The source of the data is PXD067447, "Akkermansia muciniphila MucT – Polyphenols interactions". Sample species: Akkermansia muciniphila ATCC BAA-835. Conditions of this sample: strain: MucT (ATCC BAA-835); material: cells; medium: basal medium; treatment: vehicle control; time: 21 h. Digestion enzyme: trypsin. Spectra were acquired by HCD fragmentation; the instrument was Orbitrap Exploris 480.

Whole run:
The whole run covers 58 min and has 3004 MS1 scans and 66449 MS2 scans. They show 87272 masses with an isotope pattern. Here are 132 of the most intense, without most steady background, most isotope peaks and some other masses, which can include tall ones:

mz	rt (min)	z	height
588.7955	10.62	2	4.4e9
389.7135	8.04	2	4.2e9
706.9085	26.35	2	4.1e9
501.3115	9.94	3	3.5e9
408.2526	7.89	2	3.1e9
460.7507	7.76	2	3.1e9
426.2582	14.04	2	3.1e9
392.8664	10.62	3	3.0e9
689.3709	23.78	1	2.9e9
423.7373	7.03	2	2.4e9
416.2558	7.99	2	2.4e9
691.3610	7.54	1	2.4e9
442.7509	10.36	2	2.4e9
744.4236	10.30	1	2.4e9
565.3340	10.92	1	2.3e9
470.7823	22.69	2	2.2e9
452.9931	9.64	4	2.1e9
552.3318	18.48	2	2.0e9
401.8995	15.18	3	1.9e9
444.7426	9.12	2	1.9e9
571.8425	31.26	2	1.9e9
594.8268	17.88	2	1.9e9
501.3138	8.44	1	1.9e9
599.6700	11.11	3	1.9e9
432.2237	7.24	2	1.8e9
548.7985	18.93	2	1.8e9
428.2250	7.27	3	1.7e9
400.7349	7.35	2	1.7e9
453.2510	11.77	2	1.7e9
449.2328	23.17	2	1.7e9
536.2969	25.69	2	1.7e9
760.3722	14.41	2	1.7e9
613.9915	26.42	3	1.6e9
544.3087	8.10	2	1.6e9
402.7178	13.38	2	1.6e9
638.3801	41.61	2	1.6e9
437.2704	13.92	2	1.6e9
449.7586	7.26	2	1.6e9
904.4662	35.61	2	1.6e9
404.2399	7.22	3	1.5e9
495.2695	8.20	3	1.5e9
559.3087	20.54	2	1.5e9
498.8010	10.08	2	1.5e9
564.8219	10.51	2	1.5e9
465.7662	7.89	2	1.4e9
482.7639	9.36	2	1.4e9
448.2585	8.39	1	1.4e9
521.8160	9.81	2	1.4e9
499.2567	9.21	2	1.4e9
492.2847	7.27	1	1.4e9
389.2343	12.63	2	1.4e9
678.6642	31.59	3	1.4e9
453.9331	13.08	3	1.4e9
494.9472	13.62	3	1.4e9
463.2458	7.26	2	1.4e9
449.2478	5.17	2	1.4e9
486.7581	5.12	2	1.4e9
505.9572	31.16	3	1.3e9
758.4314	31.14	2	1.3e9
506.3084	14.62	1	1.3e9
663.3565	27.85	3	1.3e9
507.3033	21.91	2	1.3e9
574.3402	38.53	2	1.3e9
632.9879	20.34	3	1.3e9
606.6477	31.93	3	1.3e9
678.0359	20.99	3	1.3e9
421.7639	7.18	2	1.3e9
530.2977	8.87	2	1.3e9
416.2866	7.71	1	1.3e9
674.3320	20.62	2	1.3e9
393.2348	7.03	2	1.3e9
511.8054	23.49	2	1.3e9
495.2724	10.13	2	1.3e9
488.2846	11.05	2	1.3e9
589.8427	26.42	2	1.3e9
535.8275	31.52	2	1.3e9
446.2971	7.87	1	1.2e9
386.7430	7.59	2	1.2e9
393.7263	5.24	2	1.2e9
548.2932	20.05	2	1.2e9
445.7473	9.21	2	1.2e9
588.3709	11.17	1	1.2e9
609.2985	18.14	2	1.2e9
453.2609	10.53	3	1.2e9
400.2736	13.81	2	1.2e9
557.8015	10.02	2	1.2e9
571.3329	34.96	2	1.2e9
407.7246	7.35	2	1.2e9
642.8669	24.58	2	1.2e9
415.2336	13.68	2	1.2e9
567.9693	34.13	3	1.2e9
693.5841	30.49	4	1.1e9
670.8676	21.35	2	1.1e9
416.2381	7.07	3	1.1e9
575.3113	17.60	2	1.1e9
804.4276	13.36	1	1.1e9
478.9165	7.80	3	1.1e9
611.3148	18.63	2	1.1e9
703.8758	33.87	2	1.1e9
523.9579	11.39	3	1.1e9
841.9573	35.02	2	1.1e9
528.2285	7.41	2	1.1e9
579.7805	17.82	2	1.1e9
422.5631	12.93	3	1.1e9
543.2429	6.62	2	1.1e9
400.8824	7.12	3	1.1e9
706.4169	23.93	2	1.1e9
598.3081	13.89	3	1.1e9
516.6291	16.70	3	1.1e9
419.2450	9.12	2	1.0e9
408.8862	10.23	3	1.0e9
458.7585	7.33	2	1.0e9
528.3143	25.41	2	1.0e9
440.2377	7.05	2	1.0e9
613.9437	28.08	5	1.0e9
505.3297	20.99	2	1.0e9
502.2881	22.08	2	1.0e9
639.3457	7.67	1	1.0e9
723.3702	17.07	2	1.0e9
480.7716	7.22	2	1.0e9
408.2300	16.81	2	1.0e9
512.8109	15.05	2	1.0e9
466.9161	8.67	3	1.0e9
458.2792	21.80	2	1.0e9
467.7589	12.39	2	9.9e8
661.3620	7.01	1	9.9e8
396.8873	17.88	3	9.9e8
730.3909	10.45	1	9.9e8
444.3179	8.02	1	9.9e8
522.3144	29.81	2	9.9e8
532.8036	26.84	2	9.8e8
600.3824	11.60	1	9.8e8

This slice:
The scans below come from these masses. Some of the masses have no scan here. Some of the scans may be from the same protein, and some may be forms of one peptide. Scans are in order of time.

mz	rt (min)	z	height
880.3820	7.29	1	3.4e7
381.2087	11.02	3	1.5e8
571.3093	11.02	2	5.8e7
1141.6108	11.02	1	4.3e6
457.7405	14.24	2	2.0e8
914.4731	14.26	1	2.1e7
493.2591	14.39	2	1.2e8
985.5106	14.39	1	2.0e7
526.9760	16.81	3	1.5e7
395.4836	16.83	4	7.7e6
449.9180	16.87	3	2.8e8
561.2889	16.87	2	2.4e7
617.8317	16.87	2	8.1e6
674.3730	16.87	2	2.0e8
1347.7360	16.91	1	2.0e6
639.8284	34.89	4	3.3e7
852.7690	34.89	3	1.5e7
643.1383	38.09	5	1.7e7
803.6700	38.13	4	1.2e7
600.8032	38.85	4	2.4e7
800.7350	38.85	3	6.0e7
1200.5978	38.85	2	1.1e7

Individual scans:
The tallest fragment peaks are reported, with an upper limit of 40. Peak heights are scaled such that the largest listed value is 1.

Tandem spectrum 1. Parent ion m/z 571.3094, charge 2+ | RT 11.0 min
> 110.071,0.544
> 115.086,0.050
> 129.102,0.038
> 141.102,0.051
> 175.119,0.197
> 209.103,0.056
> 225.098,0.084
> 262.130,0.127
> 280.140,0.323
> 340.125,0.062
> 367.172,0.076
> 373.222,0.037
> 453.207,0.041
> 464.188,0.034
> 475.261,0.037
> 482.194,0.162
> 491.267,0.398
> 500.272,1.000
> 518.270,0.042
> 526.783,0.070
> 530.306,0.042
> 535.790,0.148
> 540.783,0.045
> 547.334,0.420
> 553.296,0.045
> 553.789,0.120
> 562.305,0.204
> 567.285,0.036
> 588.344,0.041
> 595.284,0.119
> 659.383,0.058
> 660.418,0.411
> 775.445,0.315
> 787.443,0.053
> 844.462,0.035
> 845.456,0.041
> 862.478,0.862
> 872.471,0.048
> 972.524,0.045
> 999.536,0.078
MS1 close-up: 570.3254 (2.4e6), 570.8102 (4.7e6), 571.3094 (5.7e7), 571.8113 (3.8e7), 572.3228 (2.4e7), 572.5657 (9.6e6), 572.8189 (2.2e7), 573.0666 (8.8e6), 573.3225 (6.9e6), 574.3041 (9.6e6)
Annotation:
- 175.12: y1 +R
- 547.33: y4 +PFK
- 660.42: y5 +I
- 775.45: y6 +D
- 862.48: y7 +S
- 999.54: y8 +H
- 500.27: y8++
- 535.79: y9++ +A
- 280.14: b3 +AAH
- 367.17: b4 +S
- 482.19: b5 +D
- 595.28: b6 +I
- 530.31: y4-NH3
- 844.46: y7-H2O
- 845.46: y7-NH3
- 491.27: y8-H2O++
- 526.78: y9-H2O++
- 262.13: b3-H2O
- 464.19: b5-H2O
- 115.09: a2
- 567.29: a6
- 562.31: precursor-H2O++
- 209.10: int AH
- 225.10: int HS
- 340.13: int HSD
- 373.22: int PFK
- 453.21: int HSDI
- 110.07: imm(H)
Top candidate: AAHSDIPFKR - 0.99
From: Beta-ketoacyl-[acyl-carrier-protein] synthase III (fabH, B2UPJ0)

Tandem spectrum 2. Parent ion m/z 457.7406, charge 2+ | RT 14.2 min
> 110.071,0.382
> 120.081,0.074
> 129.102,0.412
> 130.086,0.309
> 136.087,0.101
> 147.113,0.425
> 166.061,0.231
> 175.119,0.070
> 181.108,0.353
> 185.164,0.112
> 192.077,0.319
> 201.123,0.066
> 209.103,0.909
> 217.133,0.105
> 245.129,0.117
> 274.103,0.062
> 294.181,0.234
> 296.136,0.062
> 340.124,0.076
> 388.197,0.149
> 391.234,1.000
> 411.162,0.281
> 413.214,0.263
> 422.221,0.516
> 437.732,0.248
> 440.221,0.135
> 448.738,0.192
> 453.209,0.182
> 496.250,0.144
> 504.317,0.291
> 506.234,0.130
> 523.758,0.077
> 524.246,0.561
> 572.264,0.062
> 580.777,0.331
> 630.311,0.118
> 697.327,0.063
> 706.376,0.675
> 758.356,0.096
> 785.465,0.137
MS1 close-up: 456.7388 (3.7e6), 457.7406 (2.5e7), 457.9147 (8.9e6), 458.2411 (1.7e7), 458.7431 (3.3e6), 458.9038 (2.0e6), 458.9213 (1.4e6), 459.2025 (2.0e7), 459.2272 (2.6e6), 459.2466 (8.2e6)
Annotation:
- 147.11: y1 +K
- 294.18: y2 +F
- 391.23: y3 +P
- 504.32: y4 +I
- 706.38: y6 +SD
- 422.22: y7++ +H
- 209.10: b2 +AH
- 296.14: b3 +S
- 411.16: b4 +D
- 524.25: b5 +I
- 129.10: y1-H2O
- 130.09: y1-NH3
- 413.21: y7-H2O++
- 506.23: b5-H2O
- 181.11: a2
- 496.25: a5
- 448.74: precursor-H2O++
- 217.13: int PF-CO
- 245.13: int PF
- 340.12: int HSD
- 453.21: int HSDI
- 110.07: imm(H)
- 120.08: imm(F)
Top candidate: AHSDIPFK - 0.99
From: Beta-ketoacyl-[acyl-carrier-protein] synthase III (fabH, B2UPJ0)

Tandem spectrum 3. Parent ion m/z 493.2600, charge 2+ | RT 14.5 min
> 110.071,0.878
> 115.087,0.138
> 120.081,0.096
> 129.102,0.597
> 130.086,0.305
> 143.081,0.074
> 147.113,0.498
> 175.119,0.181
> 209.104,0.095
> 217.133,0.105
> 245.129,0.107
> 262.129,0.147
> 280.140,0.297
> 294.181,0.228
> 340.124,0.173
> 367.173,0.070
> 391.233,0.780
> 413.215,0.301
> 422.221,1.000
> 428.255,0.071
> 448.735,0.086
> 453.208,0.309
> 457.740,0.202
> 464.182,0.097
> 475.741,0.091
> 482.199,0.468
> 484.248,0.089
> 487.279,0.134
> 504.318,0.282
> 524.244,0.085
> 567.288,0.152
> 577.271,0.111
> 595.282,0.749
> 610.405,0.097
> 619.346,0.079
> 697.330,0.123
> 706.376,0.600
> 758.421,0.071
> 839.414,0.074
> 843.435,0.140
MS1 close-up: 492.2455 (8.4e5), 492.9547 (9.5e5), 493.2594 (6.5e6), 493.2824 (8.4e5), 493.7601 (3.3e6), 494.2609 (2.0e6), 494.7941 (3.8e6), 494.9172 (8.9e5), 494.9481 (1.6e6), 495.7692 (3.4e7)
Compared with scan 2, this peptide measures about 71.04 Da heavier. Recurring here: scan 2's y1, y2, y3, y4, y6 and y7++. Moved by the same mass: scan 2's b2 to 280.14 (b3 here), b3 to 367.17 (b4 here), b4 to 482.20 (b5 here), b5 to 595.28 (b6 here).
Annotation:
- 147.11: y1 +K
- 294.18: y2 +F
- 391.23: y3 +P
- 504.32: y4 +I
- 619.35: y5 +D
- 706.38: y6 +S
- 843.44: y7 +H
- 422.22: y7++
- 457.74: y8++ +A
- 143.08: b2 +AA
- 280.14: b3 +H
- 367.17: b4 +S
- 482.20: b5 +D
- 595.28: b6 +I
- 129.10: y1-H2O
- 130.09: y1-NH3
- 413.22: y7-H2O++
- 448.74: y8-H2O++
- 262.13: b3-H2O
- 577.27: b6-H2O
- 115.09: a2
- 567.29: a6
- 484.25: precursor-H2O++
- 209.10: int AH
- 217.13: int PF-CO
- 245.13: int PF
- 340.12: int HSD
- 453.21: int HSDI
- 110.07: imm(H)
- 120.08: imm(F)
Top candidate: AAHSDIPFK - 0.99
From: Beta-ketoacyl-[acyl-carrier-protein] synthase III (fabH, B2UPJ0)

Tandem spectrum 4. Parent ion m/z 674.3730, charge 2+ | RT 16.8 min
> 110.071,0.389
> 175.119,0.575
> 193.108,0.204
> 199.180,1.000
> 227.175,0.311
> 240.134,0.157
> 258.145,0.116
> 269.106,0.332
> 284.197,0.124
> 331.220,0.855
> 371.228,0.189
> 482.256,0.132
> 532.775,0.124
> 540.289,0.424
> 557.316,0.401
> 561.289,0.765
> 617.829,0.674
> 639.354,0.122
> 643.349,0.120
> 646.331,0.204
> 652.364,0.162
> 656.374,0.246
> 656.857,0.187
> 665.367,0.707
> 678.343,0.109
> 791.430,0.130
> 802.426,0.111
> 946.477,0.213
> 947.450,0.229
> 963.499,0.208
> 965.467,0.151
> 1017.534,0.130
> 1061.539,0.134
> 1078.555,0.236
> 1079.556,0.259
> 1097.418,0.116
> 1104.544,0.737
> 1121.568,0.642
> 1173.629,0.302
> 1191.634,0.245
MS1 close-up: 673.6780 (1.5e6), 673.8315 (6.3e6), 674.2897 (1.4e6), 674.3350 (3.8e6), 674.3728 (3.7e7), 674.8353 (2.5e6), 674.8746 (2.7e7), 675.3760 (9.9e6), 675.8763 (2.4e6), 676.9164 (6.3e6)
Annotation:
- 175.12: y1 +R
- 331.22: y2 +R
- 557.32: y4 +PE
- 963.50: y8
- 482.26: y8++
- 532.78: y9++ +T
- 1121.57: y10 +G
- 561.29: y10++
- 617.83: y11++ +I
- 227.18: b2 +II
- 284.20: b3 +G
- 791.43: b8
- 1017.53: b10 +PE
- 1173.63: b11 +R
- 540.29: y4-NH3
- 639.35: y5-NH3
- 802.43: y6-NH3
- 946.48: y8-NH3
- 1104.54: y10-NH3
- 199.18: a2
- 665.37: precursor-H2O++
Top candidate: IIGTGSYVPERR - 0.99
From: Beta-ketoacyl-[acyl-carrier-protein] synthase III (fabH, B2UPJ0)

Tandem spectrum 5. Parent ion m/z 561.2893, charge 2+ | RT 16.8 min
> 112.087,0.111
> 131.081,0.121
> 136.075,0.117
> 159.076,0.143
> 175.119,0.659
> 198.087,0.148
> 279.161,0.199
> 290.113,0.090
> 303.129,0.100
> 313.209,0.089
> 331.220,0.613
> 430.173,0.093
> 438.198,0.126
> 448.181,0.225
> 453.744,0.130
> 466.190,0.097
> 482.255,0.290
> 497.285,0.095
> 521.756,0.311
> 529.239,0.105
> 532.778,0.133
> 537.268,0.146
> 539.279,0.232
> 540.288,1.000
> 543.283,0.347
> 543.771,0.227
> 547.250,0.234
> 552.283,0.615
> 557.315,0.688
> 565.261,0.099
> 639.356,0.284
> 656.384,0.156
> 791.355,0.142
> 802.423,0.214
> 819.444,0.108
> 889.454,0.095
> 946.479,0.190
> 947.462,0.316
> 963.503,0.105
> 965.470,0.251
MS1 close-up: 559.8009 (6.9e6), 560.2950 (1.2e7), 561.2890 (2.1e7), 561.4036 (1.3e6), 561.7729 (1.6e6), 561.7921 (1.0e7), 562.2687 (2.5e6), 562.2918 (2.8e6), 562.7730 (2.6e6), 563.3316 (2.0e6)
Against scan 4, this peptide measures about 226.17 Da lighter. The two peak together, so the shorter may have broken off the longer in the ion source. Shared peaks include that scan's y1, y2, y4, y8, y8++ and y9++. Moved by the same mass: that scan's b8 to 565.26 (b6 here), b10 to 791.36 (b8 here), b11 to 947.46 (b9 here).
Annotation:
- 175.12: y1 +R
- 331.22: y2 +R
- 557.32: y4 +PE
- 656.38: y5 +V
- 819.44: y6 +Y
- 453.74: y7++ +S
- 963.50: y8 +G
- 482.26: y8++
- 532.78: y9++ +T
- 159.08: b2 +GT
- 303.13: b4 +GS
- 466.19: b5 +Y
- 565.26: b6 +V
- 791.36: b8 +PE
- 947.46: b9 +R
- 313.21: y2-H2O
- 540.29: y4-NH3
- 639.36: y5-NH3
- 802.42: y6-NH3
- 889.45: y7-NH3
- 946.48: y8-NH3
- 198.09: b3-H2O
- 448.18: b5-H2O
- 547.25: b6-H2O
- 131.08: a2
- 438.20: a5
- 537.27: a6
- 552.28: precursor-H2O++
- 112.09: imm(R-NH3)
- 136.08: imm(Y)
Top candidate: GTGSYVPERR - 0.99
From: Beta-ketoacyl-[acyl-carrier-protein] synthase III (fabH, B2UPJ0)

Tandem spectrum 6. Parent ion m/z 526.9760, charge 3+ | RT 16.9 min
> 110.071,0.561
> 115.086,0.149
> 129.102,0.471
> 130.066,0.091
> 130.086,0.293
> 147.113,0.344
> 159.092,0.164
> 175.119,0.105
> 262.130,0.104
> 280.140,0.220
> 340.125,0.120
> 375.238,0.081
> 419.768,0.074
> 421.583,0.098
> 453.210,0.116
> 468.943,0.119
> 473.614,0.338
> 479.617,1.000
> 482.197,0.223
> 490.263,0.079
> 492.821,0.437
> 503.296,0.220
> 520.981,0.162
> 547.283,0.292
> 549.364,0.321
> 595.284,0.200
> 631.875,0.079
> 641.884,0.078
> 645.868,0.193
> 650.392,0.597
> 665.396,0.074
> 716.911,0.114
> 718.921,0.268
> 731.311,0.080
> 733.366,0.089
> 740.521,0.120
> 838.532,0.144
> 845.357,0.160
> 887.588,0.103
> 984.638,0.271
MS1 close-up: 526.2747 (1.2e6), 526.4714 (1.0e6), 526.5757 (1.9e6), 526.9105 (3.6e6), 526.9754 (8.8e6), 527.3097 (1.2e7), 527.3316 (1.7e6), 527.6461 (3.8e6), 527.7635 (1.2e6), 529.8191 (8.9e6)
Against scan 1, the neutral mass is about 437.30 Da heavier. The peaks in common include that scan's b3, b5 and b6. Moved by the same mass, divided by the ion's charge: that scan's y4 to 984.64 (y8 here), y8++ to 718.92 (y12++ here).
Annotation:
- 147.11: y1 +K
- 740.52: y6
- 887.59: y7 +F
- 984.64: y8 +P
- 492.82: y8++
- 549.36: y9++ +I
- 650.39: y11++ +SD
- 718.92: y12++ +H
- 479.62: y12+++
- 503.30: y13+++ +A
- 280.14: b3 +AAH
- 482.20: b5 +SD
- 595.28: b6 +I
- 716.91: b13++
- 129.10: y1-H2O
- 130.09: y1-NH3
- 641.88: y11-NH3++
- 262.13: b3-H2O
- 115.09: a2
- 340.13: int HSD
- 453.21: int HSDI
- 110.07: imm(H)
Top candidate: AAHSDIPFKRLPVK - 0.99
From: Beta-ketoacyl-[acyl-carrier-protein] synthase III (fabH, B2UPJ0)
Likely also present: MRAENENWGDTVR, charge 3, m/z 526.58; its peaks: y1 175.12, y3 375.24, y4 490.26, y5 547.28, b6 731.31, y6 733.37, b7 845.36

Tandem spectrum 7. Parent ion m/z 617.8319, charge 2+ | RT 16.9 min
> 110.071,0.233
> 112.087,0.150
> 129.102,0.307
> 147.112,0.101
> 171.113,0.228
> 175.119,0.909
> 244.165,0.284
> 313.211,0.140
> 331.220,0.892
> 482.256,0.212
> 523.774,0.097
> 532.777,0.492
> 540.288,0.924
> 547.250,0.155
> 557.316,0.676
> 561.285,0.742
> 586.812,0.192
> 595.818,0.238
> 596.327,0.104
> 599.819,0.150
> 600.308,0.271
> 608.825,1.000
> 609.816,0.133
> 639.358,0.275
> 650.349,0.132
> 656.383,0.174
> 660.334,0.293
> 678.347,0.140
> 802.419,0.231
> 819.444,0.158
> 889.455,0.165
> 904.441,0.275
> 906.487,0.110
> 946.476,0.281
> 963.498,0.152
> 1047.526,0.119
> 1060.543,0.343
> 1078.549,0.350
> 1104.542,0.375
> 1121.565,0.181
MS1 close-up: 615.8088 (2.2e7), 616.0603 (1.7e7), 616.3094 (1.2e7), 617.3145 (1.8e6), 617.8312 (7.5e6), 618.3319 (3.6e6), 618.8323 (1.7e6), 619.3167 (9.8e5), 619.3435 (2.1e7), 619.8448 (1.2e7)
Against scan 4, this peptide measures about 113.08 Da lighter. The two peak together, so the shorter may have broken off the longer in the ion source. The peaks in common include scan 4's y1, y2, y4, y8, y8++, y9++, y10 and y10++. Shifted by that mass: scan 4's b3 to 171.11 (b2 here), b8 to 678.35 (b7 here), b10 to 904.44 (b9 here), b11 to 1060.54 (b10 here).
Annotation:
- 175.12: y1 +R
- 331.22: y2 +R
- 557.32: y4 +PE
- 656.38: y5 +V
- 819.44: y6 +Y
- 906.49: y7 +S
- 963.50: y8 +G
- 482.26: y8++
- 532.78: y9++ +T
- 1121.57: y10 +G
- 561.29: y10++
- 171.11: b2 +IG
- 678.35: b7
- 904.44: b9 +PE
- 1060.54: b10 +R
- 313.21: y2-H2O
- 540.29: y4-NH3
- 639.36: y5-NH3
- 802.42: y6-NH3
- 889.46: y7-NH3
- 946.48: y8-NH3
- 1047.53: y9-NH3
- 523.77: y9-H2O++
- 1104.54: y10-NH3
- 660.33: b7-H2O
- 244.17: a3
- 650.35: a7
- 608.83: precursor-H2O++
- 112.09: imm(R-NH3)
Top candidate: IGTGSYVPERR - 0.99
From: Beta-ketoacyl-[acyl-carrier-protein] synthase III (fabH, B2UPJ0)

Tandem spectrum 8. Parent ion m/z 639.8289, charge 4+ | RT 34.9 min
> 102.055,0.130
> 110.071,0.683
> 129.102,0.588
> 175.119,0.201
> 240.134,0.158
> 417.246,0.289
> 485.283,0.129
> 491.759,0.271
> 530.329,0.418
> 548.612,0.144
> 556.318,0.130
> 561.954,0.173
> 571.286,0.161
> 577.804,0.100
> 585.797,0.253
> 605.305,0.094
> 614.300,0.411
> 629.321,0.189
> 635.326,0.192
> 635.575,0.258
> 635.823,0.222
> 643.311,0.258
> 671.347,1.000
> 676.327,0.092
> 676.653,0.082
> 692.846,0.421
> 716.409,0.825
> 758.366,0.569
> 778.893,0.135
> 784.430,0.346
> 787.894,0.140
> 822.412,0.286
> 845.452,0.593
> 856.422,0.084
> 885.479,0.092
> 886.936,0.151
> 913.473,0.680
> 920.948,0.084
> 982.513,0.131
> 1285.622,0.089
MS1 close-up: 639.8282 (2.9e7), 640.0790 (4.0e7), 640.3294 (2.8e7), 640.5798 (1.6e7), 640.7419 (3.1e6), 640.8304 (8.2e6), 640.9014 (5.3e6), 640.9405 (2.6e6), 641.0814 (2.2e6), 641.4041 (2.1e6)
Annotation:
- 175.12: y1 +R
- 417.25: y3 +IE
- 530.33: y4 +I
- 716.41: y5 +W
- 845.45: y6 +E
- 982.51: y7 +H
- 491.76: y7++
- 585.80: y9++ +TS
- 1285.62: y10 +D
- 643.31: y10++
- 692.85: y11++ +V
- 758.37: y12++ +M
- 822.41: y13++ +K
- 548.61: y13+++
- 886.94: y14++ +E
- 629.32: y15+++ +L
- 485.28: b4
- 556.32: b5 +A
- 671.35: b6 +D
- 784.43: b7 +L
- 913.47: b8 +E
- 787.89: b14++
- 856.42: b15++ +H
- 571.29: b15+++
- 920.95: b16++ +E
- 614.30: b16+++
- 676.33: b17+++ +W
- 577.80: b10-H2O++
- 778.89: b14-H2O++
- 885.48: a8
- 635.33: precursor-H2O++++
- 635.58: precursor-NH3++++
- 102.06: imm(E)
- 110.07: imm(H)
- 635.82: precursor-NH3++++ isotope
Top candidate: RLTNADLEKMVDTSHEWIIER - 0.99
From: Beta-ketoacyl-[acyl-carrier-protein] synthase III (fabH, B2UPJ0)

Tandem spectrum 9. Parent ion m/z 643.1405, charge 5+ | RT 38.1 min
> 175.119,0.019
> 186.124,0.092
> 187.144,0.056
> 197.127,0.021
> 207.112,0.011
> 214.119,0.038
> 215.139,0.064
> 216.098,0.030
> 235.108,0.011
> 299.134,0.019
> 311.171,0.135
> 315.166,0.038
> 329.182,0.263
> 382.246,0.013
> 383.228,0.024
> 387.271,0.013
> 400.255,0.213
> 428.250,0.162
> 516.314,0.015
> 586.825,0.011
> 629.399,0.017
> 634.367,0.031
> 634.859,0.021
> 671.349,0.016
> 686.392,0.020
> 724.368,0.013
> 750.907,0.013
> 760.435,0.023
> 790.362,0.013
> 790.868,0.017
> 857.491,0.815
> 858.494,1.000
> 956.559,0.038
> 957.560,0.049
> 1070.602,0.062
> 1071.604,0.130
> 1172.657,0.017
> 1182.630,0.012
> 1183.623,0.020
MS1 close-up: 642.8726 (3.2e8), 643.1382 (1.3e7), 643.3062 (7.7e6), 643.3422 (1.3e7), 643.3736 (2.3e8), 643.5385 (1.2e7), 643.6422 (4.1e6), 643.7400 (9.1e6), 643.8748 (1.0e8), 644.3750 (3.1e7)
Annotation: -
Top candidate: unassigned
Seems to contain ions of: LTNVPMLEVLR, charge 2, m/z 642.87; its peaks: y1 175.12, b2 215.14, b3 329.18, y3 387.27, b4 428.25, y4 516.31, y5 629.40, y6 760.44, y7 857.49, y8 956.56, y9 1070.60

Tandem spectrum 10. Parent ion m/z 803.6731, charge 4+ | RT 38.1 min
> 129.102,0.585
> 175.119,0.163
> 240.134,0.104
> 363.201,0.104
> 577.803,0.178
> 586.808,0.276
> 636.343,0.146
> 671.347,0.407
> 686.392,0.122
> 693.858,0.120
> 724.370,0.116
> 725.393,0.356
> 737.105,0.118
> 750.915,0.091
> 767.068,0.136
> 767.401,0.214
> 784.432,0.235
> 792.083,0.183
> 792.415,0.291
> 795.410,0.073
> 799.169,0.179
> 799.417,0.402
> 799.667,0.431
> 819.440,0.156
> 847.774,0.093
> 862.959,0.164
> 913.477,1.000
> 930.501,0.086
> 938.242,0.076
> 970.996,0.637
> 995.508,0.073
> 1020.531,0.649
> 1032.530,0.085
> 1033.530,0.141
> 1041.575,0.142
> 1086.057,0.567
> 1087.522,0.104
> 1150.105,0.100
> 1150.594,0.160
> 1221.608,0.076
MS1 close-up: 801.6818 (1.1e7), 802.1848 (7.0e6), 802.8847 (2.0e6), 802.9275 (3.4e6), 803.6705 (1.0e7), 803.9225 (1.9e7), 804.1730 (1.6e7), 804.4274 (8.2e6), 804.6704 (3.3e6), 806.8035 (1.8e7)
Compared with scan 8, this peptide measures about 655.38 Da heavier. The peaks in common include that scan's b6, b7, b8 and y1. Shifted by that mass, divided by the ion's charge: scan 8's y7++ to 819.44 (y13++ here), y10++ to 971.00 (y16++ here), y11++ to 1020.53 (y17++ here), y12++ to 1086.06 (y18++ here), y13++ to 1150.11 (y19++ here).
Annotation:
- 175.12: y1 +R
- 686.39: y11++
- 750.92: y12++ +E
- 819.44: y13++ +H
- 862.96: y14++ +S
- 971.00: y16++ +DT
- 1020.53: y17++ +V
- 1086.06: y18++ +M
- 724.37: y18+++
- 1150.11: y19++ +K
- 767.07: y19+++
- 847.77: y21+++ +LE
- 671.35: b6
- 784.43: b7 +L
- 913.48: b8 +E
- 1041.58: b9 +K
- 586.81: b10++ +M
- 636.34: b11++ +V
- 693.86: b12++ +D
- 767.40: b7-NH3
- 577.80: b10-H2O++
- 799.17: precursor-H2O++++
- 799.42: precursor-NH3++++
- 799.67: precursor-NH3++++ isotope
Top candidate: RLTNADLEKMVDTSHEWIIERTGIVER - 0.90
From: Beta-ketoacyl-[acyl-carrier-protein] synthase III (fabH, B2UPJ0)

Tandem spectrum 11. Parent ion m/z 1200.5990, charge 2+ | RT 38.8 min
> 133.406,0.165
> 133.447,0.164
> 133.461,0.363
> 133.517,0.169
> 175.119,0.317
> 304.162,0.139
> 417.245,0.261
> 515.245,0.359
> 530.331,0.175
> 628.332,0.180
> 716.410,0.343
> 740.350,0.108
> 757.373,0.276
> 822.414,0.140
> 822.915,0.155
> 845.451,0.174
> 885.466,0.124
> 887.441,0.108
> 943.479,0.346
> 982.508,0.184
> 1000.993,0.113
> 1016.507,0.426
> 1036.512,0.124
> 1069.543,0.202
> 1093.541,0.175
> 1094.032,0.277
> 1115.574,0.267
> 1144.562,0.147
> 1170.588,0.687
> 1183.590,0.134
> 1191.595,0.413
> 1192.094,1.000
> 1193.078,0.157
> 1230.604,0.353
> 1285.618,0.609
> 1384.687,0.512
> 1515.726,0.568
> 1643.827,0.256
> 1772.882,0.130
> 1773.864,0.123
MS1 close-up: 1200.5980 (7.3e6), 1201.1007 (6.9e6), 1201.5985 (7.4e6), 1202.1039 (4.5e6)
Relative to scan 8, this peptide measures about 156.10 Da lighter. Recurring here: that scan's y1, y3, y4, y5, y6, y7, y10 and y13++. Shifted by that mass: scan 8's b6 to 515.25 (b5 here), b7 to 628.33 (b6 here), b8 to 757.37 (b7 here).
Annotation:
- 175.12: y1 +R
- 304.16: y2 +E
- 417.25: y3 +I
- 530.33: y4 +I
- 716.41: y5 +W
- 845.45: y6 +E
- 982.51: y7 +H
- 1069.54: y8 +S
- 1170.59: y9 +T
- 1285.62: y10 +D
- 1384.69: y11 +V
- 1515.73: y12 +M
- 1643.83: y13 +K
- 822.41: y13++
- 943.48: y15++ +LE
- 1000.99: y16++ +D
- 1036.51: y17++ +A
- 1093.54: y18++ +N
- 515.25: b5
- 628.33: b6 +L
- 757.37: b7 +E
- 885.47: b8 +K
- 1016.51: b9 +M
- 1115.57: b10 +V
- 1230.60: b11 +D
- 740.35: b7-NH3
- 1191.60: precursor-H2O++
- 1192.09: precursor-NH3++
- 822.92: y13++ isotope
Top candidate: LTNADLEKMVDTSHEWIIER - 0.99
From: Beta-ketoacyl-[acyl-carrier-protein] synthase III (fabH, B2UPJ0)

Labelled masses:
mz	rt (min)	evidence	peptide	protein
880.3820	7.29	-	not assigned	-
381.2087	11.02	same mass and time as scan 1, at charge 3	AAHSDIPFKR	fabH
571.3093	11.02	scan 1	AAHSDIPFKR	fabH
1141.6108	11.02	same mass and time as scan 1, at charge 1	AAHSDIPFKR	fabH
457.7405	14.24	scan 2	AHSDIPFK	fabH
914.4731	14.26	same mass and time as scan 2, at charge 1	AHSDIPFK	fabH
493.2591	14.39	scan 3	AAHSDIPFK	fabH
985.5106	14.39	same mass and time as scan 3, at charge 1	AAHSDIPFK	fabH
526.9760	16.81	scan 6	AAHSDIPFKRLPVK	fabH
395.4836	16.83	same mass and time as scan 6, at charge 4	AAHSDIPFKRLPVK	fabH
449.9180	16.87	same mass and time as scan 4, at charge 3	IIGTGSYVPERR	fabH
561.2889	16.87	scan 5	GTGSYVPERR	fabH
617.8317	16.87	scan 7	IGTGSYVPERR	fabH
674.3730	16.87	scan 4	IIGTGSYVPERR	fabH
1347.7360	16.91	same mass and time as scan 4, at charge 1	IIGTGSYVPERR	fabH
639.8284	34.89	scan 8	RLTNADLEKMVDTSHEWIIER	fabH
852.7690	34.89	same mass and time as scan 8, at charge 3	RLTNADLEKMVDTSHEWIIER	fabH
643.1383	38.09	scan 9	not assigned	-
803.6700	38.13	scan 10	RLTNADLEKMVDTSHEWIIERTGIVER	fabH
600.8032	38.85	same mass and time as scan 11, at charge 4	LTNADLEKMVDTSHEWIIER	fabH
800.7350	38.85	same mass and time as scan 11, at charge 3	LTNADLEKMVDTSHEWIIER	fabH
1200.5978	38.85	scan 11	LTNADLEKMVDTSHEWIIER	fabH

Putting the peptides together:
- Scans 1, 2, 3, 4, 5, 6, 7, 8, 10 and 11: 10 peptides of Beta-ketoacyl-[acyl-carrier-protein] synthase III (fabH, B2UPJ0). These scans cover residues 2-53 of its 339 residues.